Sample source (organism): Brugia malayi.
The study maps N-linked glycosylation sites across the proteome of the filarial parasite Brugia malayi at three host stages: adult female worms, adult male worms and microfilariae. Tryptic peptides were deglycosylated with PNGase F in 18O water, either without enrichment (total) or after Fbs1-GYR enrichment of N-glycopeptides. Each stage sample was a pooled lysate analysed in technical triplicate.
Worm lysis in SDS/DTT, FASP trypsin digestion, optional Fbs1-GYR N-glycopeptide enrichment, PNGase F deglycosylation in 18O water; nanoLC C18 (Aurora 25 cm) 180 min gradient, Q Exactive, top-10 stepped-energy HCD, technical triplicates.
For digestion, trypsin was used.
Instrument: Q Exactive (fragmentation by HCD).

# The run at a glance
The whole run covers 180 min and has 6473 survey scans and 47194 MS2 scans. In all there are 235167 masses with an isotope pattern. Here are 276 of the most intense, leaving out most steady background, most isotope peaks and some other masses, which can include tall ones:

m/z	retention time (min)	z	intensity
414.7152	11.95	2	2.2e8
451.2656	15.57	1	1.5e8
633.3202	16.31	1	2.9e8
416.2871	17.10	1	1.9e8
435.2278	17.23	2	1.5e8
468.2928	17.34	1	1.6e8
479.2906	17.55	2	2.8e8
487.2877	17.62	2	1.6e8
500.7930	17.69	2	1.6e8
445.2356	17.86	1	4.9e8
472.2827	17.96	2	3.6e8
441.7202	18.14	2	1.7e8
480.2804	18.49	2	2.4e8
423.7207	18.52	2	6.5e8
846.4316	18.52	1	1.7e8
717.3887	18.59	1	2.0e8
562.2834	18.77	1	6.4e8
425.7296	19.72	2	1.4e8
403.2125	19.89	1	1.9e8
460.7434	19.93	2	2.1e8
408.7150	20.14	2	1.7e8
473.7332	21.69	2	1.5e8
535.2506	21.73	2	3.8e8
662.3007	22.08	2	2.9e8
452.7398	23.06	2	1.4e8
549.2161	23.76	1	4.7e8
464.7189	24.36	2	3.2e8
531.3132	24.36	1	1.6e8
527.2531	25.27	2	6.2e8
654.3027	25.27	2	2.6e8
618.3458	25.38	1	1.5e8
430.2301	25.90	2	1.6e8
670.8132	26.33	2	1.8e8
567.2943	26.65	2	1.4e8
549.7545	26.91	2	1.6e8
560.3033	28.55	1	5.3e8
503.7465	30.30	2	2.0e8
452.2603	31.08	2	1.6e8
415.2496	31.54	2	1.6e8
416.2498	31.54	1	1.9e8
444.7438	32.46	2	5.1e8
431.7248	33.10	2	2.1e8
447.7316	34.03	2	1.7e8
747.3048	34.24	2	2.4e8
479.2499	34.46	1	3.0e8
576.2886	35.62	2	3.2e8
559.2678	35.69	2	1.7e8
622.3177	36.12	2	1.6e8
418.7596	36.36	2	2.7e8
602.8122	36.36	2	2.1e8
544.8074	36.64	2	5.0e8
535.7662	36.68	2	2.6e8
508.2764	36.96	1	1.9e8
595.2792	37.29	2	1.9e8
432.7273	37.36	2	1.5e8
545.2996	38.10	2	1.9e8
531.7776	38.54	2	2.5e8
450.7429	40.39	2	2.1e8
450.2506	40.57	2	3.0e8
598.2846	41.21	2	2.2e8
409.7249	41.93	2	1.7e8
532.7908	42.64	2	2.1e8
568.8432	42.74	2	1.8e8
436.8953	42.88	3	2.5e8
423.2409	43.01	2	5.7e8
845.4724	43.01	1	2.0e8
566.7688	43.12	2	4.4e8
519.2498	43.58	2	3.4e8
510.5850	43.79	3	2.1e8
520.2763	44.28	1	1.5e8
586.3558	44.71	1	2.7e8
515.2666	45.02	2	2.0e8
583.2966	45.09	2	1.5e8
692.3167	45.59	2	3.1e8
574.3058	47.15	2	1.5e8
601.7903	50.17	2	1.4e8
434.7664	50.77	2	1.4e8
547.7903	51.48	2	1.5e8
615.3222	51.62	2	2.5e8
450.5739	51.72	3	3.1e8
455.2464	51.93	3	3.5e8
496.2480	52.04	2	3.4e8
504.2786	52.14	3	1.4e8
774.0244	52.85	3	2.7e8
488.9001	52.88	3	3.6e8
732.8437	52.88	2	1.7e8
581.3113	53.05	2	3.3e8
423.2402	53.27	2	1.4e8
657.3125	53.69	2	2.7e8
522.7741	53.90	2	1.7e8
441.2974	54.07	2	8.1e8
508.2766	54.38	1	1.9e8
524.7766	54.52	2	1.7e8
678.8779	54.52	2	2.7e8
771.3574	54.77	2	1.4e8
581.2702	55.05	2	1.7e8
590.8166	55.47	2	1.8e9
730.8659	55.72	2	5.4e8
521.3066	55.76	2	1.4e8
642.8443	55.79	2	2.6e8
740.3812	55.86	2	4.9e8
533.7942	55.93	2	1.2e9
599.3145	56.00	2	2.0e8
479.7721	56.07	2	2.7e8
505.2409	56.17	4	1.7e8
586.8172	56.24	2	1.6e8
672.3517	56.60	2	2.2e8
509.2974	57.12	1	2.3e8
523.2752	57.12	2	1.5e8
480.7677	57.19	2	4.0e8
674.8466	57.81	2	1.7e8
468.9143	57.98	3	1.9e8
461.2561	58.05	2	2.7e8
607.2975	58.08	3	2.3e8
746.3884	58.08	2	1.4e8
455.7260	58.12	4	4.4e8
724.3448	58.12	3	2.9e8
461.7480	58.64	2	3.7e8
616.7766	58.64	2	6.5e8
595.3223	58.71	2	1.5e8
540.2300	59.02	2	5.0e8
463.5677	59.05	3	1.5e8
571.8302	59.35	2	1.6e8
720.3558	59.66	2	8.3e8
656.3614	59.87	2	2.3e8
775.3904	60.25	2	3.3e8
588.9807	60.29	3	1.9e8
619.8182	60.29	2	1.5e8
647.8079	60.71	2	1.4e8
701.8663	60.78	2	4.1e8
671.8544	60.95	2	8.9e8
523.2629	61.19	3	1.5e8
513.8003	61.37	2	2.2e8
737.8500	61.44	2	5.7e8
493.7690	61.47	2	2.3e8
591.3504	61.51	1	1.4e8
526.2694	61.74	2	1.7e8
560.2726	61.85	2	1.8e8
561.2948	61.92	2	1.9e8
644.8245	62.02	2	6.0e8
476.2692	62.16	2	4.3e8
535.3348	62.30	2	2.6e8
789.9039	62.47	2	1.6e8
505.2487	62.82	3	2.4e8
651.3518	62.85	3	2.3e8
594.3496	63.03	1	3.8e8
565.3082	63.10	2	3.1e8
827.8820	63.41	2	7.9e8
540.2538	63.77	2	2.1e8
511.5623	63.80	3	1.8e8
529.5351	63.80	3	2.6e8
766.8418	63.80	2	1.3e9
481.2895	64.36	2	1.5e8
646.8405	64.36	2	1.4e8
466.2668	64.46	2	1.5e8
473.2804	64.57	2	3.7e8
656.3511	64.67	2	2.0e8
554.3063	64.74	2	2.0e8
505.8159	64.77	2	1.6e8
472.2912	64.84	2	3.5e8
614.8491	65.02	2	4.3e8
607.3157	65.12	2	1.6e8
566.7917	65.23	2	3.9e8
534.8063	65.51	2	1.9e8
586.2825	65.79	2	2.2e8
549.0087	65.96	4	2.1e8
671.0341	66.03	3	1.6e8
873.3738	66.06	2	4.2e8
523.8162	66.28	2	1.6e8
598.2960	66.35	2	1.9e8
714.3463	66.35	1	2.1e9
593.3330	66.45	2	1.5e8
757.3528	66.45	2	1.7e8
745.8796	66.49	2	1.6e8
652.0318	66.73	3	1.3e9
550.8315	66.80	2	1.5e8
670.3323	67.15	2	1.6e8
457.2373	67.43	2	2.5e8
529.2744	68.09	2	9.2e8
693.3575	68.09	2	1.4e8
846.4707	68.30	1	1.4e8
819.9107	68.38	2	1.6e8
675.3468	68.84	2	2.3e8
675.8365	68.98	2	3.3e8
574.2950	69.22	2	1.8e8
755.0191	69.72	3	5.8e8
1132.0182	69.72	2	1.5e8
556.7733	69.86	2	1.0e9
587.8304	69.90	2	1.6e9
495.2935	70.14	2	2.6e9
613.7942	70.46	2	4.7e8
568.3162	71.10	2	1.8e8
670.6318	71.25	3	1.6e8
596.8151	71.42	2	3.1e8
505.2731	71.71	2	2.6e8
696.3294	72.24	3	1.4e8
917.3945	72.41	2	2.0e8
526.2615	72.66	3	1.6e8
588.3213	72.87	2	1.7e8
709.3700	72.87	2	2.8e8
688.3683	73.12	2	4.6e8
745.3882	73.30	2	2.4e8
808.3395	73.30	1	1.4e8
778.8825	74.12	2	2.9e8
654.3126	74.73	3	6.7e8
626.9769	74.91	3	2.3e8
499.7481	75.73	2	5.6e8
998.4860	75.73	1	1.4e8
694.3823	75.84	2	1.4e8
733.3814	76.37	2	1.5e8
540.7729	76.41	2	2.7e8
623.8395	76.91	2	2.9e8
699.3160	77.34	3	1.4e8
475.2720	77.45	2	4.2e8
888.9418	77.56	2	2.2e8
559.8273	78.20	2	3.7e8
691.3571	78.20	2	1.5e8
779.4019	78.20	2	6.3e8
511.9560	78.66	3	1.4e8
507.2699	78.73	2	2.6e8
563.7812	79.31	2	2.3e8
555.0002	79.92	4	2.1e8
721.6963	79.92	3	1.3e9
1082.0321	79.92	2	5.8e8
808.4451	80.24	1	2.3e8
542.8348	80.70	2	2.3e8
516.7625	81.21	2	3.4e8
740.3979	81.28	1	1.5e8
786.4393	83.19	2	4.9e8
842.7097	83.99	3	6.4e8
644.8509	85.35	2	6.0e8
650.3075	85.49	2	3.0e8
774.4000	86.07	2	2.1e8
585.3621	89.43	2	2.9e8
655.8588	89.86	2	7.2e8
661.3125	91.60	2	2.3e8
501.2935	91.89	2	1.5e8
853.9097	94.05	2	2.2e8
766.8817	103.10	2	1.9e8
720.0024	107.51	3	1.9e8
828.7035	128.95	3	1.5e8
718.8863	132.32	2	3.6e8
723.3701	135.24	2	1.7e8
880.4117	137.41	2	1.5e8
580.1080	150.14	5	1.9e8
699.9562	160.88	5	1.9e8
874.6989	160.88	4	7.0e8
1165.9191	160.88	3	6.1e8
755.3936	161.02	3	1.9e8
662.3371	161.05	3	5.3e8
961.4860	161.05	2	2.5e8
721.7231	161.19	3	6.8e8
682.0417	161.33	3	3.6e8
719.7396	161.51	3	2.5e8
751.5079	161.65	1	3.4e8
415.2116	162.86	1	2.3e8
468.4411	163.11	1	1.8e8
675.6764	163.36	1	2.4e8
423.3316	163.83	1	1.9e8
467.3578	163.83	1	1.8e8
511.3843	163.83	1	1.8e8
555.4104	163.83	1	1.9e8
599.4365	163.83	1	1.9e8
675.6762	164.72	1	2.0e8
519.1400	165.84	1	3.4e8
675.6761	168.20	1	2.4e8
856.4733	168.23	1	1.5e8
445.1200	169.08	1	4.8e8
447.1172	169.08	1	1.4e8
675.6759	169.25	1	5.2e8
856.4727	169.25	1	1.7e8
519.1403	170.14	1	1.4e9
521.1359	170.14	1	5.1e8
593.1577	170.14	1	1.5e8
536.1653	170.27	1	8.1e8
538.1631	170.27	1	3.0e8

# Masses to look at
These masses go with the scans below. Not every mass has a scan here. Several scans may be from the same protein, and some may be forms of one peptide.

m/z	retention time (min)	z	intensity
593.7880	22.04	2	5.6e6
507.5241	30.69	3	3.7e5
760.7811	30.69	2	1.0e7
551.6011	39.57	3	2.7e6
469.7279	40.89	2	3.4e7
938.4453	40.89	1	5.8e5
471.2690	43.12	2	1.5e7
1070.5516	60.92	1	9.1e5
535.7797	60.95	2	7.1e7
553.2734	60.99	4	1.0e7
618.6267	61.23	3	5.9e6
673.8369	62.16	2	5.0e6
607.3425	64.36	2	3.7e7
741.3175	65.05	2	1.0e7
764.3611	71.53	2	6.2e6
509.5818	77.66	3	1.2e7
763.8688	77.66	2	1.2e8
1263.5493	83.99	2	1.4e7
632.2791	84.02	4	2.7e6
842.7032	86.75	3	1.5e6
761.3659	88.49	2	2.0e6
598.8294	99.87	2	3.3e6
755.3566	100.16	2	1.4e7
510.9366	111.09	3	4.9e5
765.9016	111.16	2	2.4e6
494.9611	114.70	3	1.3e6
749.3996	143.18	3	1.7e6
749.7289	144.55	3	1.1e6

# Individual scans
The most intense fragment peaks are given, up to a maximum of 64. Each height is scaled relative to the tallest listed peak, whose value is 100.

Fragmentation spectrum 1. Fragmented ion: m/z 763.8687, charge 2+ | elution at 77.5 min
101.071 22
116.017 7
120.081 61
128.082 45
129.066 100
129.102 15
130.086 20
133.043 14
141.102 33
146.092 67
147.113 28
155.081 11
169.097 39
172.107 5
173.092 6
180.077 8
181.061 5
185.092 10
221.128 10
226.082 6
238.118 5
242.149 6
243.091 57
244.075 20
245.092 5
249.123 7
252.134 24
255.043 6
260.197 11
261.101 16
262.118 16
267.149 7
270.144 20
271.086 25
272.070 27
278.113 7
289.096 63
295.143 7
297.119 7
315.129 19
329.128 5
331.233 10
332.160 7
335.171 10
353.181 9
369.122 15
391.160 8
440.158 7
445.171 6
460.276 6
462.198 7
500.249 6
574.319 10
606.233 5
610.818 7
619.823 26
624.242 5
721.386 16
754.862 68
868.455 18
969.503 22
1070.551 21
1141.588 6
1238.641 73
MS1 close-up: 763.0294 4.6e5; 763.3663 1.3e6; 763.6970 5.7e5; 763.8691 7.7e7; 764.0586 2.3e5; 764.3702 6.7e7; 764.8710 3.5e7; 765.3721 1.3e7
Candidate: QC[Carbamidomethyl]PATTFFNEAIK, 99%
Source protein: a variant or close relative of Endochitinase (P29030)
Fragment matches: 101.07 a1; 120.08 Imm-F; 129.10 y1-H2O; 130.09 y1-NH3; 133.04 Imm-C(cam); 141.10 internal PA-CO; 147.11 y1; 155.08 internal AT-H2O; 169.10 internal PA; 173.09 internal AT; 221.13 internal TF-CO; 249.12 internal TF; 252.13 internal PAT-H2O; 260.20 y2; 261.10 a2; 262.12 internal FN; 267.15 internal FF-CO; 270.14 internal PAT; 271.09 b2-H2O; 272.07 b2-NH3; 289.10 b2; 295.14 internal FF; 297.12 internal NEA-H2O; 315.13 internal NEA; 329.13 internal C[Carbamidomethyl]PA; 331.23 y3; 369.12 b3-NH3; 391.16 internal FNE; 440.16 b4-NH3; 460.28 y4; 462.20 internal FNEA; 574.32 y5; 610.82 y11-H2O^2; 619.82 y11^2; 721.39 y6; 754.86 prec-H2O^2; 868.46 y7; 969.50 y8; 1070.55 y9; 1141.59 y10; 1238.64 y11

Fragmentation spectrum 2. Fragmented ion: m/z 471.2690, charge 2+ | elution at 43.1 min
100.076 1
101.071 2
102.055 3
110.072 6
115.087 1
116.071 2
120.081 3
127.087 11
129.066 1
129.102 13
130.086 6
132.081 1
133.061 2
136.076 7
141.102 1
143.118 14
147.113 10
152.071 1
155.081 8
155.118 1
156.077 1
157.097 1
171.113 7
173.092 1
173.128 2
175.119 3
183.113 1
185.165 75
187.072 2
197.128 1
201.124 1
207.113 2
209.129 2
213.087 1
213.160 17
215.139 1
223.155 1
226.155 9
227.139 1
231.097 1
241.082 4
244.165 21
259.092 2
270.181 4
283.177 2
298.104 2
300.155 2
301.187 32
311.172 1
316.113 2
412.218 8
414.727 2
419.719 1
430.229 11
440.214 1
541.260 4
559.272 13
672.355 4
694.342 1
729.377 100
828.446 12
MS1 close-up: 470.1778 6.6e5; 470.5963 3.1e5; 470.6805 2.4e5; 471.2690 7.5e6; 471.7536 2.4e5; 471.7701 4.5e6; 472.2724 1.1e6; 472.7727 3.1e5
Candidate: LVGIEEGPK, 99%
Source protein: BMA-MTCH-1, isoform c (Bma-mtch-1, A0A1I9G3L3)
Fragment matches: 102.06 Imm-E; 127.09 internal GP-CO; 129.10 y1-H2O; 130.09 y1-NH3; 143.12 internal GI-CO; 147.11 y1; 155.08 internal GP; 157.10 internal VG; 171.11 internal GI; 185.17 a2; 187.07 internal EG; 213.16 b2; 226.16 y2-H2O; 227.14 y2-NH3; 231.10 internal EE-CO; 241.08 internal EE-H2O; 244.17 y2; 259.09 internal EE; 270.18 b3; 283.18 y3-H2O; 298.10 internal EEG-H2O; 300.16 internal GIE; 301.19 y3; 316.11 internal EEG; 412.22 y4-H2O; 414.73 y8^2; 430.23 y4; 541.26 y5-H2O; 559.27 y5; 672.36 y6; 729.38 y7; 828.45 y8

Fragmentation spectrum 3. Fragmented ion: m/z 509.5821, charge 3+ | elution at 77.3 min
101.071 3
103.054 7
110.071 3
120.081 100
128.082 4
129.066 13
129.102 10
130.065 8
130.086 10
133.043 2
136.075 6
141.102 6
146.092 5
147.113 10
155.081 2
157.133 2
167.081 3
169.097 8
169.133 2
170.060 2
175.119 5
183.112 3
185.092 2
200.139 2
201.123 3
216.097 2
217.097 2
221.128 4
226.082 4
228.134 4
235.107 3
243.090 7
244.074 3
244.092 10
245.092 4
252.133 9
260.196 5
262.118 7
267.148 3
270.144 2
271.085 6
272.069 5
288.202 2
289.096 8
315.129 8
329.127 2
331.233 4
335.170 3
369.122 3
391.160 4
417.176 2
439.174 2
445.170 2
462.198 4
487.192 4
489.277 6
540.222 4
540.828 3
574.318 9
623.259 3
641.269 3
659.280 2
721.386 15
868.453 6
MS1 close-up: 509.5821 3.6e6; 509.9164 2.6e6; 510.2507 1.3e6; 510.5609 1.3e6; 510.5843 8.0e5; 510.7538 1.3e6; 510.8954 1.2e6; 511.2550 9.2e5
The same neutral mass as scan 1, at another charge and at about the same time. The peaks in common include that scan's b2, y1, y2, y3, y5, y6 and y7.
Candidate: QC[Carbamidomethyl]PATTFFNEAIK, 99%
Source protein: a variant or close relative of Endochitinase (P29030)
Fragment matches: 101.07 a1; 120.08 Imm-F; 129.10 y1-H2O; 130.09 y1-NH3; 133.04 Imm-C(cam); 141.10 internal PA-CO; 147.11 y1; 169.10 internal PA; 216.10 internal NE-CO; 226.08 internal NE-H2O; 244.09 internal NE; 252.13 internal PAT-H2O; 260.20 y2; 262.12 internal FN; 270.14 internal PAT; 271.09 b2-H2O; 272.07 b2-NH3; 289.10 b2; 315.13 internal NEA; 329.13 internal C[Carbamidomethyl]PA; 331.23 y3; 369.12 b3-NH3; 391.16 internal FNE; 439.17 b4-H2O; 462.20 internal FNEA; 540.22 b5-H2O; 574.32 y5; 641.27 b6-H2O; 659.28 b6; 721.39 y6; 868.45 y7

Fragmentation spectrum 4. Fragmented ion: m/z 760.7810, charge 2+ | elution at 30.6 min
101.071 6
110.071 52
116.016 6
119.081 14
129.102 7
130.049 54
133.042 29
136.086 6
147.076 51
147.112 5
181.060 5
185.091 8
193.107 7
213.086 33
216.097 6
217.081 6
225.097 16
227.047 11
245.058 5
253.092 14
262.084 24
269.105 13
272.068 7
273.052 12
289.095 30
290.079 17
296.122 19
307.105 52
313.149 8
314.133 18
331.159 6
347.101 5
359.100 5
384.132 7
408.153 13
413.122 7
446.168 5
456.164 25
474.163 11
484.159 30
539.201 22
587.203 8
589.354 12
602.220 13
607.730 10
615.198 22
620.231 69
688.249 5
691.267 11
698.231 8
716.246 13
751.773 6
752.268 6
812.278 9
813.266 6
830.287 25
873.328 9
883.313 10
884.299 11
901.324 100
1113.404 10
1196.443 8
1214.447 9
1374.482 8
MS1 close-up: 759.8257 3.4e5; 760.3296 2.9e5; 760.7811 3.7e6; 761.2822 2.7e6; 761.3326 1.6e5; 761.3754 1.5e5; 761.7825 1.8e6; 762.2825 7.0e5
Candidate: AC[Carbamidomethyl]DHMTNAPDTC[Carbamidomethyl]Q, 99%
Source protein: a variant or close relative of Endochitinase (P29030)
Fragment matches: 101.07 Imm-Q; 110.07 Imm-H; 130.05 y1-NH3; 133.04 Imm-C(cam); 147.08 y1; 185.09 internal PD-CO; 213.09 internal PD; 216.10 internal TN; 217.08 internal DT; 225.10 internal DH-CO; 253.09 internal DH; 262.08 internal TC[Carbamidomethyl]; 269.11 internal HM; 289.10 y2-H2O; 290.08 y2-NH3; 296.12 internal PDT-H2O; 307.11 y2; 314.13 internal PDT; 347.10 b3; 384.13 internal DHM; 408.15 y3; 413.12 internal C[Carbamidomethyl]DH; 456.16 a4; 474.16 internal PDTC[Carbamidomethyl]; 484.16 b4; 587.20 a5; 602.22 y5-H2O; 607.73 b11^2; 615.20 b5; 620.23 y5; 688.25 a6; 691.27 y6; 698.23 b6-H2O; 716.25 b6; 751.77 prec-H2O^2; 752.27 prec-NH3^2; 812.28 b7-H2O; 813.27 b7-NH3; 830.29 b7; 873.33 a8; 883.31 b8-H2O; 884.30 b8-NH3; 901.32 b8; 1113.40 b10; 1196.44 b11-H2O; 1214.45 b11; 1374.48 b12

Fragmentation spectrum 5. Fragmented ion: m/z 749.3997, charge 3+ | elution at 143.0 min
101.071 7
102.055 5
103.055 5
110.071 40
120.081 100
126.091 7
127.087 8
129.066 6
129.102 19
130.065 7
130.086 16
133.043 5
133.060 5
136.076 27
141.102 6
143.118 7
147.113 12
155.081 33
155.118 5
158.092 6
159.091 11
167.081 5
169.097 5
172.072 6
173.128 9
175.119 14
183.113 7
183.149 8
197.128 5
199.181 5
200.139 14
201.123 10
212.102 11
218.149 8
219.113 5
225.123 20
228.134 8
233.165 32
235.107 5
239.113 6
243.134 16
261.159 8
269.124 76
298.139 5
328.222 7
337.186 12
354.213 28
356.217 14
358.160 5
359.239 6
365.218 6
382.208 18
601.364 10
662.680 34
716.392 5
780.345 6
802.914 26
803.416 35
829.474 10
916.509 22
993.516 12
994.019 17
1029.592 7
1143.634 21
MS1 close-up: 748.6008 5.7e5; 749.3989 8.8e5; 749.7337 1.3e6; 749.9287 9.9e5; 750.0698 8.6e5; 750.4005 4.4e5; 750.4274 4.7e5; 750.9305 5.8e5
Candidate: FLPGNIPNGLC[Carbamidomethyl]THILYAFAK, 75%
Source protein: Endochitinase (P29030), if the peptide is right
Fragment matches: 110.07 Imm-H; 120.08 Imm-F; 129.10 y1-H2O; 130.09 y1-NH3; 133.04 Imm-C(cam); 136.08 Imm-Y; 147.11 y1; 183.11 y3^2; 200.14 y2-H2O; 201.12 y2-NH3; 218.15 y2; 233.17 a2; 261.16 b2; 269.12 internal PGN; 365.22 y3; 382.21 internal LPGN; 662.68 y18^3; 802.91 y14^2; 803.42 y14^2 isotope; 993.52 y18^2; 994.02 y18^2 isotope

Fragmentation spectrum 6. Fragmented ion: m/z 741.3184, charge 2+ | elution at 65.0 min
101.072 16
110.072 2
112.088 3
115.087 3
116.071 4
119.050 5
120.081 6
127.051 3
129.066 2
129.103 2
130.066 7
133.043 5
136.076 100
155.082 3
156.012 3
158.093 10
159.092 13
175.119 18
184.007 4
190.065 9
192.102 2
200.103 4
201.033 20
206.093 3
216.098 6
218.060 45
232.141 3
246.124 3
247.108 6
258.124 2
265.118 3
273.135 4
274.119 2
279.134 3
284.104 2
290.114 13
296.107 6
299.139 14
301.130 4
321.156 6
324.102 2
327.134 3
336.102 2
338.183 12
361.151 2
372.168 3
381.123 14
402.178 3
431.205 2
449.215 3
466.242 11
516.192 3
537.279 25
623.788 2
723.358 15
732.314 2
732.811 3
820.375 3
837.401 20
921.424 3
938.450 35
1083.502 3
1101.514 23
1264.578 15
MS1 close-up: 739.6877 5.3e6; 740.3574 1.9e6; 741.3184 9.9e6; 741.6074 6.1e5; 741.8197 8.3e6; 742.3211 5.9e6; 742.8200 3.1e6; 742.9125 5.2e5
Candidate: GC[Carbamidomethyl]YYTNWAQYR, 99%
Source protein: Endochitinase (P29030)
Fragment matches: 101.07 Imm-Q; 112.09 Imm-R-NH3; 133.04 Imm-C(cam); 136.08 Imm-Y; 158.09 y1-NH3; 159.09 Imm-W; 175.12 y1; 190.07 a2; 200.10 internal AQ; 216.10 internal TN; 218.06 b2; 247.11 internal YT-H2O; 258.12 internal WA; 265.12 internal YT; 273.14 internal NW-CO; 296.11 internal C[Carbamidomethyl]Y-CO; 299.14 internal YY-CO; 301.13 internal NW; 321.16 y2-NH3; 324.10 internal C[Carbamidomethyl]Y; 327.13 internal YY; 338.18 y2; 372.17 internal NWA; 381.12 b3; 402.18 internal TNW; 449.22 y3-NH3; 466.24 y3; 537.28 y4; 623.79 y9-H2O^2; 723.36 y5; 732.31 prec-H2O^2; 732.81 prec-NH3^2; 820.38 y6-NH3; 837.40 y6; 921.42 y7-NH3; 938.45 y7; 1083.50 y8-H2O; 1101.51 y8; 1264.58 y9

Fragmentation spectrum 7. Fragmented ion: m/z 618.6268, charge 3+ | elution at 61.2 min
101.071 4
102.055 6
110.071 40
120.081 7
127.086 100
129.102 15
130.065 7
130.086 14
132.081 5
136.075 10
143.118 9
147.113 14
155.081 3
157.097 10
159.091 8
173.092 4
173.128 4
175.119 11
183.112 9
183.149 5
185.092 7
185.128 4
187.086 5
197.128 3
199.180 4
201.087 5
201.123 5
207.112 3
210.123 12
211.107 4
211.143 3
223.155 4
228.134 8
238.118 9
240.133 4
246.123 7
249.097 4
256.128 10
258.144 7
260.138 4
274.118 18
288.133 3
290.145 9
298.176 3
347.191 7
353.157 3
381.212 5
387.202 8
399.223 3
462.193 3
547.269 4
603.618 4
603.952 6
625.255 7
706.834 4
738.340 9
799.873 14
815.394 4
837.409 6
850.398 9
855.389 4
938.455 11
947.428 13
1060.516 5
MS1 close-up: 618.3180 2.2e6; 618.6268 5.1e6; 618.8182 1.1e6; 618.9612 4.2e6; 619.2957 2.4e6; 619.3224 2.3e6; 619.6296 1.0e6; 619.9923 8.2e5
Candidate: [Carbamidomethyl]-PTWSQHLGLDDAEAEK, 90%
Source protein: BMA-MTCH-1, isoform c (Bma-mtch-1, A0A1I9G3L3)
Fragment matches: 101.07 Imm-Q; 102.06 Imm-E; 110.07 Imm-H; 127.09 a1; 129.10 y1-H2O; 130.09 y1-NH3; 147.11 y1; 155.08 b1; 159.09 Imm-W; 173.09 internal AE-CO; 201.09 internal AE; 228.13 a2; 238.12 b2-H2O; 246.12 internal WS-CO; 256.13 b2; 258.14 y2-H2O; 260.14 internal TW-CO; 274.12 internal WS; 288.13 internal TW; 347.19 y3; 353.16 internal SQH; 399.22 internal LGLD; 547.27 y5; 706.83 y13^2; 799.87 y14^2; 850.40 y15^2; 947.43 y9; 1060.52 y10

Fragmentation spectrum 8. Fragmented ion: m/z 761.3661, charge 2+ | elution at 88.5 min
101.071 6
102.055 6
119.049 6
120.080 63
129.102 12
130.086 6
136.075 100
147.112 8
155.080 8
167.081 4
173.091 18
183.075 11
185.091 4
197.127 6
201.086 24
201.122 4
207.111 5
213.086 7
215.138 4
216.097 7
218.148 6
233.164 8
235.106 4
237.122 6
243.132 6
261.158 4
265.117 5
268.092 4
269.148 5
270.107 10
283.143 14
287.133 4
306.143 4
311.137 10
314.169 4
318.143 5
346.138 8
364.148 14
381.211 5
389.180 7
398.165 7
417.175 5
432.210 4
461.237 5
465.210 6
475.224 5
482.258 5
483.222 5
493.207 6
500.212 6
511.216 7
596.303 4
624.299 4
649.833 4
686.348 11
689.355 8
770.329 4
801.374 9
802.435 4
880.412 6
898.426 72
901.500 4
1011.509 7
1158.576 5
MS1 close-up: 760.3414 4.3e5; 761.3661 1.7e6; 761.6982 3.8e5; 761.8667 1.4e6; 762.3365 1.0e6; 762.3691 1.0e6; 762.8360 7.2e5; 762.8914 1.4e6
Candidate: EAYFLPN[Deamidated]GFTYAK, 99%
Source protein: BMA-MTCH-1, isoform c (Bma-mtch-1, A0A1I9G3L3)
Fragment matches: 102.06 a1; 120.08 Imm-F; 129.10 y1-H2O; 130.09 y1-NH3; 136.08 Imm-Y; 147.11 y1; 173.09 a2; 183.08 b2-H2O; 185.09 internal PN[Deamidated]-CO; 201.09 b2; 201.12 y2-NH3; 207.11 internal AY-CO; 213.09 internal PN[Deamidated]; 218.15 y2; 233.16 internal FL-CO; 235.11 internal AY; 237.12 internal TY-CO; 261.16 internal FL; 265.12 internal TY; 270.11 internal PN[Deamidated]G; 283.14 internal YF-CO; 306.14 internal GFT; 311.14 internal YF; 346.14 b3-H2O; 364.15 b3; 381.21 y3; 417.18 internal PN[Deamidated]GF; 482.26 y4; 483.22 a4; 493.21 b4-H2O; 511.22 b4; 596.30 a5; 624.30 b5; 686.35 y6; 801.37 y7; 880.41 y8-H2O; 898.43 y8; 1011.51 y9; 1158.58 y10

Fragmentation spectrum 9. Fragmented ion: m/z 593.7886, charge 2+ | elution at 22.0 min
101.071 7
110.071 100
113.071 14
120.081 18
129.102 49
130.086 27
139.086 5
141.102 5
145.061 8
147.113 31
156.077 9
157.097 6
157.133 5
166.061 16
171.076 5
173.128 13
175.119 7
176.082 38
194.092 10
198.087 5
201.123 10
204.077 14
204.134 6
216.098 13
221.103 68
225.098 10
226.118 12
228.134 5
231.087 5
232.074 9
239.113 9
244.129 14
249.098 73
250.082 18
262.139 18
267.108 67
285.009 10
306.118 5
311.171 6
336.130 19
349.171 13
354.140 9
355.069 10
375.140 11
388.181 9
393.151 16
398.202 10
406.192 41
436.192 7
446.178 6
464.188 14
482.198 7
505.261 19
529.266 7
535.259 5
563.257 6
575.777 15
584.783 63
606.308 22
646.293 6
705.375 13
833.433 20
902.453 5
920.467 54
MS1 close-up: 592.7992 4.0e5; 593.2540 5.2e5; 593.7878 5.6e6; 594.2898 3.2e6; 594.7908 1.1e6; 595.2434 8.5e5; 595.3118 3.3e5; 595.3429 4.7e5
Candidate: EHSGAVTVGSDK, 99%
Source protein: BMA-MTCH-1, isoform c (Bma-mtch-1, A0A1I9G3L3)
Fragment matches: 110.07 Imm-H; 129.10 y1-H2O; 130.09 y1-NH3; 145.06 internal SG; 147.11 y1; 157.10 internal VG; 173.13 internal VT-CO; 198.09 internal SGA-H2O; 201.12 internal VT; 216.10 internal SGA; 225.10 internal HS; 228.13 internal GAV; 239.11 a2; 244.13 y2-H2O; 249.10 b2-H2O; 262.14 y2; 267.11 b2; 336.13 b3-H2O; 349.17 y3; 354.14 b3; 388.18 y4-H2O; 393.15 b4-H2O; 406.19 y4; 464.19 b5-H2O; 482.20 b5; 505.26 y5; 529.27 y11^2; 563.26 b6-H2O; 584.78 prec-H2O^2; 606.31 y6; 705.38 y7; 833.43 y9; 902.45 y10-H2O; 920.47 y10

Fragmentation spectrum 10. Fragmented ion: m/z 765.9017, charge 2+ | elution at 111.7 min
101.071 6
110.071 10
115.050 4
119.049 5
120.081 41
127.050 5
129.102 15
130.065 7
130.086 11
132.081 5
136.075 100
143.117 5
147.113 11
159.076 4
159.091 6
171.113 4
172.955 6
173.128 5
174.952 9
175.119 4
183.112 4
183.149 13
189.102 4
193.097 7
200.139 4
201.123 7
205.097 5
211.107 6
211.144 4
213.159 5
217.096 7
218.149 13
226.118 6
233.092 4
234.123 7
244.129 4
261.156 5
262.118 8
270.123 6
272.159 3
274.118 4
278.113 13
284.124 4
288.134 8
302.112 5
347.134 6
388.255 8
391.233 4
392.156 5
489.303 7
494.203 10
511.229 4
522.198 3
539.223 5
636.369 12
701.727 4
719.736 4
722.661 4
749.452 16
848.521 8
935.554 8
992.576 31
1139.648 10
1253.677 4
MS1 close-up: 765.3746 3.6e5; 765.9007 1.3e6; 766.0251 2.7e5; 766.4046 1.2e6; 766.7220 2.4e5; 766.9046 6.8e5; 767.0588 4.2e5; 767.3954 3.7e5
Candidate: GGYNFGSVIFTGIAK, 99%
Source protein: a variant or close relative of Endochitinase (P29030)
Fragment matches: 115.05 b2; 120.08 Imm-F; 129.10 y1-H2O; 130.09 y1-NH3; 136.08 Imm-Y; 143.12 internal GI-CO; 147.11 y1; 159.08 internal TG; 171.11 internal GI; 200.14 y2-H2O; 201.12 y2-NH3; 205.10 internal FG; 213.16 internal VI; 218.15 y2; 226.12 internal GSV-H2O; 234.12 internal NF-CO; 244.13 internal GSV; 262.12 internal NF; 272.16 internal TGI; 278.11 b3; 388.26 y4; 392.16 b4; 489.30 y5; 511.23 a5; 522.20 b5-NH3; 539.22 b5; 636.37 y6; 749.45 y7; 848.52 y8; 935.55 y9; 992.58 y10; 1139.65 y11; 1253.68 y12

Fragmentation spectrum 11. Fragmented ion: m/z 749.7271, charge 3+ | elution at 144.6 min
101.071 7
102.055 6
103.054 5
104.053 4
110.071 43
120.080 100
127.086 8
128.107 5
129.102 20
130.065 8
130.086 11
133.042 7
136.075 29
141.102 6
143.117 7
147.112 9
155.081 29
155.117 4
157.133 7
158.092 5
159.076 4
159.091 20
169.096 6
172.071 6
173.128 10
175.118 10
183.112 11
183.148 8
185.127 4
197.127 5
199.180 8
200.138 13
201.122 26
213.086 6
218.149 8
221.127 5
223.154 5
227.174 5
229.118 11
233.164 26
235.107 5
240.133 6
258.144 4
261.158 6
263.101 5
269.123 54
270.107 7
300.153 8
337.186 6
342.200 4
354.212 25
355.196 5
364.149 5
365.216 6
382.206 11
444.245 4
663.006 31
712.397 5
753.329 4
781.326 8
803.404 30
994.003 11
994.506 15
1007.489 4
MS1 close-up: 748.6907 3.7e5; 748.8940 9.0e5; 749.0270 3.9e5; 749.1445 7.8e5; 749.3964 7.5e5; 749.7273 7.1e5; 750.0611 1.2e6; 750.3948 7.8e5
Candidate: FLPGNIPN[Deamidated]GLC[Carbamidomethyl]THILYAFAK, 65%
Source protein: Endochitinase (P29030), if the peptide is right
Fragment matches: 110.07 Imm-H; 120.08 Imm-F; 127.09 internal PG-CO; 129.10 y1-H2O; 130.09 y1-NH3; 133.04 Imm-C(cam); 136.08 Imm-Y; 147.11 y1; 155.08 internal PG; 172.07 internal GN; 183.11 y3^2; 199.18 internal IL-CO; 200.14 y2-H2O; 201.12 y2-NH3; 213.09 internal PN[Deamidated]; 218.15 y2; 227.17 internal IL; 233.16 a2; 235.11 internal YA; 261.16 b2; 269.12 internal PGN; 270.11 internal PN[Deamidated]G; 365.22 y3; 382.21 internal LPGN; 663.01 y18^3; 712.40 y6; 803.40 y14^2; 994.00 y18^2; 994.51 y18^2 isotope

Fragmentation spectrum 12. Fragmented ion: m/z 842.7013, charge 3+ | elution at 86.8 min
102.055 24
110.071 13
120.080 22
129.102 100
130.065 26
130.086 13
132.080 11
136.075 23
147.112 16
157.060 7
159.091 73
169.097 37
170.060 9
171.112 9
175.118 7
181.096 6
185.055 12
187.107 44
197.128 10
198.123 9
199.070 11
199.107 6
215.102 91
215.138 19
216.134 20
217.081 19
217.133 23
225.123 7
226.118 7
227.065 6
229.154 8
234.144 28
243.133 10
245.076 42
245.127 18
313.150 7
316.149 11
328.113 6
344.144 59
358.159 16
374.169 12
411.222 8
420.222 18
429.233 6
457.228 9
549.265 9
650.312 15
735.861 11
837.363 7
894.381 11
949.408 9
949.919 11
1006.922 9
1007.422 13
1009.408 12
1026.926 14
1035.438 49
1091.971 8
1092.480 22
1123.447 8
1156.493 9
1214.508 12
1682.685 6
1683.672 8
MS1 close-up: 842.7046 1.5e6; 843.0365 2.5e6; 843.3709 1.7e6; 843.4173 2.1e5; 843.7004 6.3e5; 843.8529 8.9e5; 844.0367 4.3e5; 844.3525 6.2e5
Candidate: VDELGDSKPFEWNDEDTEWSK, 99%
Source protein: Endochitinase (P29030)
Fragment matches: 102.06 Imm-E; 120.08 Imm-F; 129.10 y1-H2O; 130.09 y1-NH3; 147.11 y1; 159.09 Imm-W; 171.11 internal LG; 187.11 a2; 199.07 internal DT-H2O; 215.10 b2; 215.14 internal EL-CO; 216.13 y2-H2O; 217.08 internal DT; 217.13 internal PF-CO; 225.12 internal EL-H2O; 227.07 internal DE-H2O; 234.14 y2; 243.13 internal EL; 245.08 internal DE; 245.13 internal PF; 316.15 a3; 344.14 b3; 358.16 internal DEL; 374.17 y6-H2O^2; 420.22 y3; 429.23 a4; 457.23 b4; 549.27 y4; 650.31 y5; 894.38 y7; 949.41 y15^2; 1006.92 y16^2; 1007.42 y16^2 isotope; 1009.41 y8; 1026.93 y17-NH3^2; 1035.44 y17^2; 1091.97 y18^2; 1123.45 y9; 1156.49 y19^2; 1682.69 y13

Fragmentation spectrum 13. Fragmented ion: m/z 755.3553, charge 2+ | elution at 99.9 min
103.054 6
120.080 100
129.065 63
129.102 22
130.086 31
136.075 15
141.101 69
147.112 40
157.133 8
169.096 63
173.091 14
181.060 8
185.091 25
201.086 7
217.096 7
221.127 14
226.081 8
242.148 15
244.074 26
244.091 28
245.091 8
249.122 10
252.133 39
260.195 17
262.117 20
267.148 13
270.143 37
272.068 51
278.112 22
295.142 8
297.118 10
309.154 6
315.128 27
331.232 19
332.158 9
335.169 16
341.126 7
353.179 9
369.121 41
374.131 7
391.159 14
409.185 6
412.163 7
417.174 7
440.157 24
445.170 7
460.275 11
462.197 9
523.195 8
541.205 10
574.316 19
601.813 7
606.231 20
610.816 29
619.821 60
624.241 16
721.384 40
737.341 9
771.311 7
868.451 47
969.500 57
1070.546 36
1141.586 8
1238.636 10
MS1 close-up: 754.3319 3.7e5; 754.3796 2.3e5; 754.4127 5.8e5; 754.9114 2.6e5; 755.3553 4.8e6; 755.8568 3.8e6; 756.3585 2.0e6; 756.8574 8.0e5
Compared with scan 1, the neutral mass is about 17.03 Da lighter. Recurring here: scan 1's y5, y6, y7, y8, y9, y10, y11 and y11^2. Moved by the same mass: that scan's b2 to 272.07.
Candidate: [Gln->pyro-Glu]-QC[Carbamidomethyl]PATTFFNEAIK, 99%
Source protein: a variant or close relative of Endochitinase (P29030)
Fragment matches: 120.08 Imm-F; 129.10 y1-H2O; 130.09 y1-NH3; 141.10 internal PA-CO; 147.11 y1; 169.10 internal PA; 173.09 internal AT; 201.09 internal EA; 221.13 internal TF-CO; 226.08 internal NE-H2O; 244.07 a2; 244.09 internal NE; 249.12 internal TF; 252.13 internal PAT-H2O; 260.20 y2; 262.12 internal FN; 267.15 internal FF-CO; 270.14 internal PAT; 272.07 b2; 295.14 internal FF; 297.12 internal NEA-H2O; 315.13 internal NEA; 331.23 y3; 341.13 a3; 369.12 b3; 391.16 internal FNE; 409.19 internal FFN; 412.16 a4; 440.16 b4; 460.28 y4; 462.20 internal FNEA; 523.20 b5-H2O; 541.21 b5; 574.32 y5; 610.82 y11-H2O^2; 619.82 y11^2; 624.24 b6-H2O; 721.38 y6; 771.31 b7-H2O; 868.45 y7; 969.50 y8; 1070.55 y9; 1141.59 y10; 1238.64 y11

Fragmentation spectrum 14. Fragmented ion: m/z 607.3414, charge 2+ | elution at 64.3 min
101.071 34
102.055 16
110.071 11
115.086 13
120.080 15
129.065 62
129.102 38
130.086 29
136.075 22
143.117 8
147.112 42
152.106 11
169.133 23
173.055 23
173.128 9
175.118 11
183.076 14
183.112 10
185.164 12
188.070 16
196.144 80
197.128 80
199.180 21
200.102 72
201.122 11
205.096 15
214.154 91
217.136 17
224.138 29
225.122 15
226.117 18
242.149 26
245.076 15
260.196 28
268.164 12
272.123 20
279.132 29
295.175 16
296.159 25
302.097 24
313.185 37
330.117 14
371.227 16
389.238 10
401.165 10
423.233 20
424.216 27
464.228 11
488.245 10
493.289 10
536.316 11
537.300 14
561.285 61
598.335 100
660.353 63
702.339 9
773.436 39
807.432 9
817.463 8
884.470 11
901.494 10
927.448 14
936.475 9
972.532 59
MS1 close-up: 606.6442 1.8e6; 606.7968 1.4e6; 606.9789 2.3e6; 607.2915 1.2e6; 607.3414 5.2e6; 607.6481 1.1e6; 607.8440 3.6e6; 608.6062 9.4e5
Candidate: QIAQIVGDELK, 99%
Source protein: BMA-MTCH-1, isoform c (Bma-mtch-1, A0A1I9G3L3)
Fragment matches: 101.07 a1; 102.06 Imm-E; 129.10 y1-H2O; 130.09 y1-NH3; 147.11 y1; 173.06 internal GD; 200.10 internal AQ; 214.15 a2; 224.14 b2-H2O; 225.12 b2-NH3; 242.15 b2; 245.08 internal DE; 260.20 y2; 272.12 internal VGD; 295.18 b3-H2O; 296.16 b3-NH3; 302.10 internal GDE; 313.19 b3; 371.23 y3-H2O; 389.24 y3; 401.17 internal VGDE; 423.23 b4-H2O; 424.22 b4-NH3; 536.32 b5-H2O; 537.30 b5-NH3; 561.29 y5; 598.34 prec-H2O^2; 660.35 y6; 773.44 y7; 807.43 b8-H2O; 884.47 y8-NH3; 901.49 y8; 936.48 b9-H2O; 972.53 y9

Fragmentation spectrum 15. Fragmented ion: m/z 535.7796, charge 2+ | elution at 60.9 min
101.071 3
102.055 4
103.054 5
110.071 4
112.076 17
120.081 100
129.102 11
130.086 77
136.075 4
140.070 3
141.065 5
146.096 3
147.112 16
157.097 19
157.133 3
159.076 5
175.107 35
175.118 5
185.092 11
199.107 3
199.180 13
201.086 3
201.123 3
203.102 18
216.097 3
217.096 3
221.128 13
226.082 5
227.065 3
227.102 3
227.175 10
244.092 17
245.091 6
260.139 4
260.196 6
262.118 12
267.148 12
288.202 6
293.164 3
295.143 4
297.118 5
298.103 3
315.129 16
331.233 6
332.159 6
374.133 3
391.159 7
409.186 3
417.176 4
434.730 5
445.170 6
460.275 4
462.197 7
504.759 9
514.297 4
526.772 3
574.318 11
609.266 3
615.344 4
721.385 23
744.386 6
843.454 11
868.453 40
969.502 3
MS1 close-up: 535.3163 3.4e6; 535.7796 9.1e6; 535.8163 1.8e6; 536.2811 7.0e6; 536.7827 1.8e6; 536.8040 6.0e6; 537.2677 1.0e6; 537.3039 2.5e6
Compared with scan 1, the neutral mass is about 456.18 Da lighter. Recurring here: that scan's y1, y2, y3, y4, y5, y6, y7 and y8.
Candidate: TTFFNEAIK, 99%
Source protein: a variant or close relative of Endochitinase (P29030)
Fragment matches: 102.06 Imm-E; 120.08 Imm-F; 129.10 y1-H2O; 130.09 y1-NH3; 147.11 y1; 175.11 a2; 185.09 b2-H2O; 201.09 internal EA; 203.10 b2; 216.10 internal NE-CO; 226.08 internal NE-H2O; 244.09 internal NE; 260.20 y2; 262.12 internal FN; 267.15 internal FF-CO; 295.14 internal FF; 297.12 internal NEA-H2O; 315.13 internal NEA; 331.23 y3; 332.16 b3-H2O; 391.16 internal FNE; 409.19 internal FFN; 434.73 y7^2; 460.28 y4; 462.20 internal FNEA; 526.77 prec-H2O^2; 574.32 y5; 721.39 y6; 868.45 y7; 969.50 y8

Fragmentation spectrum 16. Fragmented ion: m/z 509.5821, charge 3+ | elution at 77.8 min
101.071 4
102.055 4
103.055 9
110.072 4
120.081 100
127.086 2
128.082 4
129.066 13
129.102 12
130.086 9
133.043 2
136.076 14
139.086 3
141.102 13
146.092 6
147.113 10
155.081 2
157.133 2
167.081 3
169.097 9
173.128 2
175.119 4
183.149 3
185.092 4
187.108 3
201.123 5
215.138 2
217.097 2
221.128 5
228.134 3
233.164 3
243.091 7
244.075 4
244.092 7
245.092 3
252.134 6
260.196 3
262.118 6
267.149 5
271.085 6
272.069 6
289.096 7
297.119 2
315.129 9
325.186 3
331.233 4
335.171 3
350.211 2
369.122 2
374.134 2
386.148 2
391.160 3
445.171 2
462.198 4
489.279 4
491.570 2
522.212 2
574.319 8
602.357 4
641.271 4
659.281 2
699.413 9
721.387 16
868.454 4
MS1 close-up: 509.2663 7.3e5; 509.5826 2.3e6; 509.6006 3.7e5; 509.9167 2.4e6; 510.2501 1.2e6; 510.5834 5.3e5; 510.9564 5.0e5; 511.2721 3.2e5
Same precursor as scan 3. Shared peaks include that scan's b2, b6, y1, y2, y3, y5, y6 and y7.
Candidate: QC[Carbamidomethyl]PATTFFNEAIK, 99%
Source protein: a variant or close relative of Endochitinase (P29030)
Fragment matches: 101.07 a1; 102.06 Imm-E; 120.08 Imm-F; 129.10 y1-H2O; 130.09 y1-NH3; 133.04 Imm-C(cam); 141.10 internal PA-CO; 147.11 y1; 169.10 internal PA; 244.09 internal NE; 260.20 y2; 262.12 internal FN; 271.09 b2-H2O; 272.07 b2-NH3; 289.10 b2; 297.12 internal NEA-H2O; 315.13 internal NEA; 331.23 y3; 369.12 b3-NH3; 386.15 b3; 391.16 internal FNE; 462.20 internal FNEA; 574.32 y5; 641.27 b6-H2O; 659.28 b6; 721.39 y6; 868.45 y7

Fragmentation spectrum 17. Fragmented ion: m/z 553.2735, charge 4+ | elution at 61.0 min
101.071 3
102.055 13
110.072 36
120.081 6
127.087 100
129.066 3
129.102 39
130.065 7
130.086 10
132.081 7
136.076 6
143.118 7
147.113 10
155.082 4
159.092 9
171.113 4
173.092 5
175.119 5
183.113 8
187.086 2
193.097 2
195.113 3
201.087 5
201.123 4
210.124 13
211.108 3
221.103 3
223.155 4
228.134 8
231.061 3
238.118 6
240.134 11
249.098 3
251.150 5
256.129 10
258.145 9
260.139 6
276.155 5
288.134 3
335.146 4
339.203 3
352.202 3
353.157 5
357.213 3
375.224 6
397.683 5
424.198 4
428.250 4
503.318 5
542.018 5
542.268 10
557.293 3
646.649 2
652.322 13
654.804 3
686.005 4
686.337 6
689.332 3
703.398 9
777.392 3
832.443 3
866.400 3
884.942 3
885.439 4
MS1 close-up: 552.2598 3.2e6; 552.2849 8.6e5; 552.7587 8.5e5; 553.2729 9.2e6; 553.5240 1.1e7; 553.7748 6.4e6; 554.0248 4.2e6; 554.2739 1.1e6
Relative to scan 7, the neutral mass is about 356.21 Da heavier. Shared peaks include scan 7's b1, b2 and y1. Moved by the same mass, divided by the ion's charge: scan 7's y3 to 703.40 (y6 here), y13^2 to 884.94 (y16^2 here).
Candidate: [Carbamidomethyl]-PTWSQHLGLDDAEAEKVEK, 85%
Source protein: BMA-MTCH-1, isoform c (Bma-mtch-1, A0A1I9G3L3)
Fragment matches: 101.07 Imm-Q; 102.06 Imm-E; 110.07 Imm-H; 127.09 a1; 129.10 y1-H2O; 130.09 y1-NH3; 143.12 internal LG-CO; 147.11 y1; 155.08 b1; 159.09 Imm-W; 171.11 internal LG; 173.09 internal AE-CO; 201.09 internal AE; 223.16 internal HL-CO; 228.13 a2; 231.06 internal DD; 238.12 b2-H2O; 251.15 internal HL; 256.13 b2; 258.15 y2-H2O; 260.14 internal TW-CO; 276.16 y2; 288.13 internal TW; 335.15 internal SQH-H2O; 352.20 y6^2; 353.16 internal SQH; 357.21 y3-H2O; 375.22 y3; 397.68 b6^2; 424.20 b3-H2O; 428.25 internal AEKV; 503.32 y4; 652.32 y12^2; 686.01 y18^3; 686.34 y18^3 isotope; 703.40 y6; 777.39 y14^2; 832.44 y7; 884.94 y16^2; 885.44 y16^2 isotope

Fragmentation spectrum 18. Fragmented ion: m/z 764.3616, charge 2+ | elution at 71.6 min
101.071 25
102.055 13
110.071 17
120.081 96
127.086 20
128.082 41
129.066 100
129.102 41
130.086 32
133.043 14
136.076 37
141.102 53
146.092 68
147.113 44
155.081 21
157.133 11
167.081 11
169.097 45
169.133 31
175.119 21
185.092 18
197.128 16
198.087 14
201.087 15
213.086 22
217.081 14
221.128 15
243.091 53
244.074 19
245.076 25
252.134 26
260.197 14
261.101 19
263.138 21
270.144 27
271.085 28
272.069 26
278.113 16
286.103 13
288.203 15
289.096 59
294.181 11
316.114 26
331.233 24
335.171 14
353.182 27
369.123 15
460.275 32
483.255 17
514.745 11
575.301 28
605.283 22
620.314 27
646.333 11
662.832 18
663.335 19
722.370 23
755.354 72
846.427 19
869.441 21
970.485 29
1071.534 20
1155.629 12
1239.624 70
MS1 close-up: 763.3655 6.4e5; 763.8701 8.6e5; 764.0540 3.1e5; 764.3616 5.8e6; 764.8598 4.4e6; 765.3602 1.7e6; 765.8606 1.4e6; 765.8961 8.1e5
Against scan 3, this peptide measures about 0.98 Da heavier. Recurring here: that scan's b2, y1, y2 and y3. Shifted by that mass: scan 3's y5 to 575.30, y6 to 722.37, y7 to 869.44.
Candidate: QC[Carbamidomethyl]PATTFFN[Deamidated]EAIK, 99%
Source protein: a variant or close relative of Endochitinase (P29030)
Fragment matches: 101.07 a1; 102.06 Imm-E; 120.08 Imm-F; 129.10 y1-H2O; 130.09 y1-NH3; 133.04 Imm-C(cam); 141.10 internal PA-CO; 147.11 y1; 169.10 internal PA; 201.09 internal EA; 217.08 internal N[Deamidated]E-CO; 245.08 internal N[Deamidated]E; 252.13 internal PAT-H2O; 260.20 y2; 261.10 a2; 270.14 internal PAT; 271.09 b2-H2O; 272.07 b2-NH3; 289.10 b2; 316.11 internal N[Deamidated]EA; 331.23 y3; 369.12 b3-NH3; 460.28 y4; 575.30 y5; 620.31 y11^2; 722.37 y6; 755.35 prec-H2O^2; 869.44 y7; 970.49 y8; 1071.53 y9; 1239.62 y11

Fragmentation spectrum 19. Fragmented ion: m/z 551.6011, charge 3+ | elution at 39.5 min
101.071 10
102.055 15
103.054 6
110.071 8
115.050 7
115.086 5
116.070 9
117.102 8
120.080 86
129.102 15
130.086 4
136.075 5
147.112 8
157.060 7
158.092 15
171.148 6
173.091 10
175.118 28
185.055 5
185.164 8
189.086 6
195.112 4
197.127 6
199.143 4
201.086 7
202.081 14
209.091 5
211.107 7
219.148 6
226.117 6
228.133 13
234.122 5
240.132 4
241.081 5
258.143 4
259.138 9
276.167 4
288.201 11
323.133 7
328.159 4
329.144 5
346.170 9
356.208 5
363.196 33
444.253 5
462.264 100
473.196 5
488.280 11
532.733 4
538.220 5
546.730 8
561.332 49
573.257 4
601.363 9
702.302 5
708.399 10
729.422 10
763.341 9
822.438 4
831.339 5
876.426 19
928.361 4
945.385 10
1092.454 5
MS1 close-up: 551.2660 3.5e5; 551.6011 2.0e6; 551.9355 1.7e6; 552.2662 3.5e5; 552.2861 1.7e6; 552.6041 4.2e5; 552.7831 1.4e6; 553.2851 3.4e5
Candidate: SNNKEEENFVVSTR, 99%
Source protein: BMA-MTCH-1, isoform c (Bma-mtch-1, A0A1I9G3L3)
Fragment matches: 102.06 Imm-E; 120.08 Imm-F; 158.09 y1-NH3; 171.15 internal VV-CO; 175.12 y1; 185.06 b2-NH3; 189.09 internal ST; 199.14 internal VV; 202.08 b2; 240.13 internal KE-H2O; 258.14 internal KE; 259.14 y2-NH3; 276.17 y2; 346.17 y3-NH3; 363.20 y3; 444.25 y4-H2O; 462.26 y4; 473.20 b8^2; 538.22 b9-NH3^2; 546.73 b9^2; 561.33 y5; 573.26 b5; 702.30 b6; 708.40 y6; 822.44 y7; 831.34 b7; 928.36 b8-NH3; 945.39 b8; 1092.45 b9

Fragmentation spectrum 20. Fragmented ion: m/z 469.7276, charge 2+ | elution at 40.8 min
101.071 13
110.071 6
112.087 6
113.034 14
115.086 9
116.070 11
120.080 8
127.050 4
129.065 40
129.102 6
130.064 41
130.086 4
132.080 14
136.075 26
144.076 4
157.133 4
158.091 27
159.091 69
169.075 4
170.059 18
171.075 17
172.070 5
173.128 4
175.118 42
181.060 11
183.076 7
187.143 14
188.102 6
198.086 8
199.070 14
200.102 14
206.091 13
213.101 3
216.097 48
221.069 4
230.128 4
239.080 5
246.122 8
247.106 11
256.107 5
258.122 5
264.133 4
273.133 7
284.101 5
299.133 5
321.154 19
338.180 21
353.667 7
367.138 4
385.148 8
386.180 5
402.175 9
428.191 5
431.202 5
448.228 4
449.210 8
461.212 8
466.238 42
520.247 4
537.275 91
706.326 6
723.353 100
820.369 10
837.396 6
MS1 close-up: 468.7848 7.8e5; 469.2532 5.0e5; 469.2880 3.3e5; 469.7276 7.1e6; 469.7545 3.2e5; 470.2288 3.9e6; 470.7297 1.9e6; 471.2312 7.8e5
Relative to scan 6, the neutral mass is about 543.18 Da lighter. Shared peaks include scan 6's y1, y2, y3, y4, y5 and y6.
Candidate: TNWAQYR, 99%
Source protein: Endochitinase (P29030)
Fragment matches: 101.07 Imm-Q; 112.09 Imm-R-NH3; 136.08 Imm-Y; 158.09 y1-NH3; 159.09 Imm-W; 175.12 y1; 188.10 a2; 198.09 b2-H2O; 199.07 b2-NH3; 200.10 internal AQ; 216.10 b2; 230.13 internal WA-CO; 258.12 internal WA; 321.15 y2-NH3; 338.18 y2; 353.67 y5-NH3^2; 385.15 b3-NH3; 386.18 internal WAQ; 402.18 b3; 448.23 y3-H2O; 449.21 y3-NH3; 461.21 prec-NH3^2; 466.24 y3; 520.25 y4-NH3; 537.28 y4; 706.33 y5-NH3; 723.35 y5; 820.37 y6-NH3; 837.40 y6

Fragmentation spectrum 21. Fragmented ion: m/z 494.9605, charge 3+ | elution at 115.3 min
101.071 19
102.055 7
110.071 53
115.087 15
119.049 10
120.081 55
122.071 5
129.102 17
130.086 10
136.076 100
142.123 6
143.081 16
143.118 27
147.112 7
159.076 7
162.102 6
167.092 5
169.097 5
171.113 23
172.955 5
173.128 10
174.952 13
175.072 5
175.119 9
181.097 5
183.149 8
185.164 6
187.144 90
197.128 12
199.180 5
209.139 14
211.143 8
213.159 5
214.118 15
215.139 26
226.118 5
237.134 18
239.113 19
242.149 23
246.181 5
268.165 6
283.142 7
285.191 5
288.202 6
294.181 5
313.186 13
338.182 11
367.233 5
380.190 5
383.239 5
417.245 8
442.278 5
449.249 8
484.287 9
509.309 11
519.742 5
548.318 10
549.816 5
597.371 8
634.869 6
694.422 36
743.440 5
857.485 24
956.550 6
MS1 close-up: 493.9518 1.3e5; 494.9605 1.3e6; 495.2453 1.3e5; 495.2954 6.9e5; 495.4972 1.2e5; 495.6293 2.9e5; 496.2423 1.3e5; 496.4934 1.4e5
Candidate: TLVAAAVYPLTHVK, 99%
Source protein: BMA-MTCH-1, isoform c (Bma-mtch-1, A0A1I9G3L3)
Fragment matches: 110.07 Imm-H; 115.09 internal AA-CO; 129.10 y1-H2O; 130.09 y1-NH3; 136.08 Imm-Y; 143.08 internal AA; 143.12 internal VA-CO; 147.11 y1; 171.11 internal VA; 183.15 internal PL-CO; 185.16 internal LV-CO; 187.14 a2; 197.13 b2-H2O; 209.14 internal HV-CO; 211.14 internal PL; 213.16 internal LV; 214.12 internal AAA; 215.14 b2; 237.13 internal HV; 239.11 internal TH; 242.15 internal VAA; 246.18 y2; 313.19 internal VAAA; 338.18 internal THV; 367.23 b4-H2O; 383.24 y3; 449.25 internal PLTH; 484.29 y4; 509.31 b6-H2O; 548.32 internal PLTHV; 549.82 y10^2; 597.37 y5; 634.87 y12^2; 694.42 y6; 857.49 y7; 956.55 y8

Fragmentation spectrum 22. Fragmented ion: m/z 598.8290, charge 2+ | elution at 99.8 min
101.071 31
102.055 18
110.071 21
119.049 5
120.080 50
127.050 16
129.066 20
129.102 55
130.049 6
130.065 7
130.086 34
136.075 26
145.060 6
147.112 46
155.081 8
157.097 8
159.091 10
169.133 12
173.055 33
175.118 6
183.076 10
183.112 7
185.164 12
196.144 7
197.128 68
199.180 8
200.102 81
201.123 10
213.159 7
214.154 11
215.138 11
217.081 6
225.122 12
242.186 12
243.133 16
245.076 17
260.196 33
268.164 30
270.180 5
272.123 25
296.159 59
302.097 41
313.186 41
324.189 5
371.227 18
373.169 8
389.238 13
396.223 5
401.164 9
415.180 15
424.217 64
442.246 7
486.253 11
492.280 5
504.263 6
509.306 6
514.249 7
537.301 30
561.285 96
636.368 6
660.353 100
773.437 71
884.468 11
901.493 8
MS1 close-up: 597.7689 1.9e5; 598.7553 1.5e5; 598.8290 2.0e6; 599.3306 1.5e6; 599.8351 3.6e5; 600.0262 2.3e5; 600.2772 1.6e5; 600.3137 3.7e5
Relative to scan 14, the neutral mass is about 17.02 Da lighter. Recurring here: scan 14's y1, y2, y3, y5, y6, y7 and y8. Moved by the same mass: scan 14's b2 to 225.12, b3 to 296.16.
Candidate: [Gln->pyro-Glu]-QIAQIVGDELK, 99%
Source protein: BMA-MTCH-1, isoform c (Bma-mtch-1, A0A1I9G3L3)
Fragment matches: 101.07 Imm-Q; 102.06 Imm-E; 129.10 y1-H2O; 130.09 y1-NH3; 145.06 internal GD-CO; 147.11 y1; 157.10 internal VG; 173.06 internal GD; 185.16 internal IV-CO; 197.13 a2; 200.10 internal AQ; 213.16 internal IV; 215.14 internal EL-CO; 217.08 internal DE-CO; 225.12 b2; 242.19 y2-H2O; 243.13 internal EL; 245.08 internal DE; 260.20 y2; 268.16 a3; 270.18 internal IVG; 272.12 internal VGD; 296.16 b3; 302.10 internal GDE; 313.19 internal IAQ; 371.23 y3-H2O; 389.24 y3; 396.22 a4; 401.16 internal VGDE; 415.18 internal GDEL; 424.22 b4; 442.25 y8-H2O^2; 486.25 y4-H2O; 504.26 y4; 509.31 a5; 537.30 b5; 561.29 y5; 636.37 b6; 660.35 y6; 773.44 y7; 884.47 y8-NH3; 901.49 y8

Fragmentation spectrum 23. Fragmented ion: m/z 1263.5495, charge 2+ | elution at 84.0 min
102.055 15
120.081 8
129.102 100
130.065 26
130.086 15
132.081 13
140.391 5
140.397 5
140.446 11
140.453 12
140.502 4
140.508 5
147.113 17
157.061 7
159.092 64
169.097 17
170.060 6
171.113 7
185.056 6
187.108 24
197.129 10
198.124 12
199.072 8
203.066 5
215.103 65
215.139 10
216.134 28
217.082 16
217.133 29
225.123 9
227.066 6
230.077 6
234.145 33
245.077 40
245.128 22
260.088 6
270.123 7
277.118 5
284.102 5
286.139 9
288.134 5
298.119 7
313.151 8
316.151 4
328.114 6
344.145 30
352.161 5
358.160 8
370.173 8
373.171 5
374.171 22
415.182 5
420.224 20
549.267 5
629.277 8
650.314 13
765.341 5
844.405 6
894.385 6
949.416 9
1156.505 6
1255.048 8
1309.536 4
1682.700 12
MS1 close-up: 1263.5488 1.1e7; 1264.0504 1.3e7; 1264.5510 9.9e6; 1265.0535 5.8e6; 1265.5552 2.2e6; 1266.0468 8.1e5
The same neutral mass as scan 12, in a different charge state, but 3 min earlier. The peaks in common include that scan's y2, y3, y4, y5, y7, y13, y15^2 and y19^2.
Candidate: VDELGDSKPFEWNDEDTEWSK, 99%
Source protein: Endochitinase (P29030)
Fragment matches: 102.06 Imm-E; 120.08 Imm-F; 129.10 y1-H2O; 130.09 y1-NH3; 147.11 y1; 159.09 Imm-W; 171.11 internal LG; 185.06 internal DS-H2O; 187.11 a2; 199.07 internal DT-H2O; 203.07 internal DS; 215.10 b2; 216.13 y2-H2O; 217.08 internal DT; 217.13 internal PF-CO; 227.07 internal DE-H2O; 230.08 internal ND; 234.15 y2; 245.08 internal DE; 245.13 internal PF; 260.09 internal GDS; 277.12 internal FE; 286.14 internal LGD; 316.15 a3; 344.15 b3; 358.16 internal DEL; 373.17 internal LGDS; 374.17 internal PFE; 415.18 internal DELG; 420.22 y3; 549.27 y4; 629.28 b6; 650.31 y5; 765.34 y6; 844.41 b8; 894.39 y7; 949.42 y15^2; 1156.51 y19^2; 1255.05 prec-NH3^2; 1309.54 y10; 1682.70 y13

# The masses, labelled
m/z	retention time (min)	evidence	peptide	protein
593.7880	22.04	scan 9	EHSGAVTVGSDK	Bma-mtch-1
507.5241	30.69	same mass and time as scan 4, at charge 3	AC[Carbamidomethyl]DHMTNAPDTC[Carbamidomethyl]Q	a variant or close relative of Endochitinase (P29030)
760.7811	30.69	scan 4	AC[Carbamidomethyl]DHMTNAPDTC[Carbamidomethyl]Q	a variant or close relative of Endochitinase (P29030)
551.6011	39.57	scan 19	SNNKEEENFVVSTR	Bma-mtch-1
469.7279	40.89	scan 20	TNWAQYR	Endochitinase (P29030)
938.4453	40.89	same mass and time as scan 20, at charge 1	TNWAQYR	Endochitinase (P29030)
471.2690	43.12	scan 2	LVGIEEGPK	Bma-mtch-1
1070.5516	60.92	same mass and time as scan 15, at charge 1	TTFFNEAIK	a variant or close relative of Endochitinase (P29030)
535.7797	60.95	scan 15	TTFFNEAIK	a variant or close relative of Endochitinase (P29030)
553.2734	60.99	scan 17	[Carbamidomethyl]-PTWSQHLGLDDAEAEKVEK	Bma-mtch-1
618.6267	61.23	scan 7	[Carbamidomethyl]-PTWSQHLGLDDAEAEK	Bma-mtch-1
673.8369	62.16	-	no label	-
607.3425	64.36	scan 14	QIAQIVGDELK	Bma-mtch-1
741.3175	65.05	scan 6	GC[Carbamidomethyl]YYTNWAQYR	Endochitinase (P29030)
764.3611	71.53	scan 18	QC[Carbamidomethyl]PATTFFN[Deamidated]EAIK	a variant or close relative of Endochitinase (P29030)
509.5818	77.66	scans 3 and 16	QC[Carbamidomethyl]PATTFFNEAIK	a variant or close relative of Endochitinase (P29030)
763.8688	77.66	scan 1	QC[Carbamidomethyl]PATTFFNEAIK	a variant or close relative of Endochitinase (P29030)
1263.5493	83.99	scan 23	VDELGDSKPFEWNDEDTEWSK	Endochitinase (P29030)
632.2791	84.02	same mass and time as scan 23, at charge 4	VDELGDSKPFEWNDEDTEWSK	Endochitinase (P29030)
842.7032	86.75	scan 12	VDELGDSKPFEWNDEDTEWSK	Endochitinase (P29030)
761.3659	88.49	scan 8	EAYFLPN[Deamidated]GFTYAK	Bma-mtch-1
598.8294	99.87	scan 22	[Gln->pyro-Glu]-QIAQIVGDELK	Bma-mtch-1
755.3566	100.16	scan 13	[Gln->pyro-Glu]-QC[Carbamidomethyl]PATTFFNEAIK	a variant or close relative of Endochitinase (P29030)
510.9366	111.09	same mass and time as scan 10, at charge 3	GGYNFGSVIFTGIAK	a variant or close relative of Endochitinase (P29030)
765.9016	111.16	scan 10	GGYNFGSVIFTGIAK	a variant or close relative of Endochitinase (P29030)
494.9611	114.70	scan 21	TLVAAAVYPLTHVK	Bma-mtch-1
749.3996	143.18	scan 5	FLPGNIPNGLC[Carbamidomethyl]THILYAFAK (uncertain)	Endochitinase (P29030), if the peptide is right
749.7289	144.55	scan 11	FLPGNIPN[Deamidated]GLC[Carbamidomethyl]THILYAFAK (uncertain)	Endochitinase (P29030), if the peptide is right

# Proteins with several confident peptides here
- Scans 1, 3, 4, 6, 10, 12, 13, 15, 16, 18, 20 and 23: 7 peptides of Endochitinase (P29030) or of its close relatives. Scans 5 and 11 may belong here too.
- Scans 2, 7, 8, 9, 14, 17, 19, 21 and 22: 8 peptides of BMA-MTCH-1, isoform c (Bma-mtch-1, A0A1I9G3L3). These scans cover residues 2-20, 29-42, 65-77, 171-181, 191-199, 240-253 and 322-333 of its 350 residues.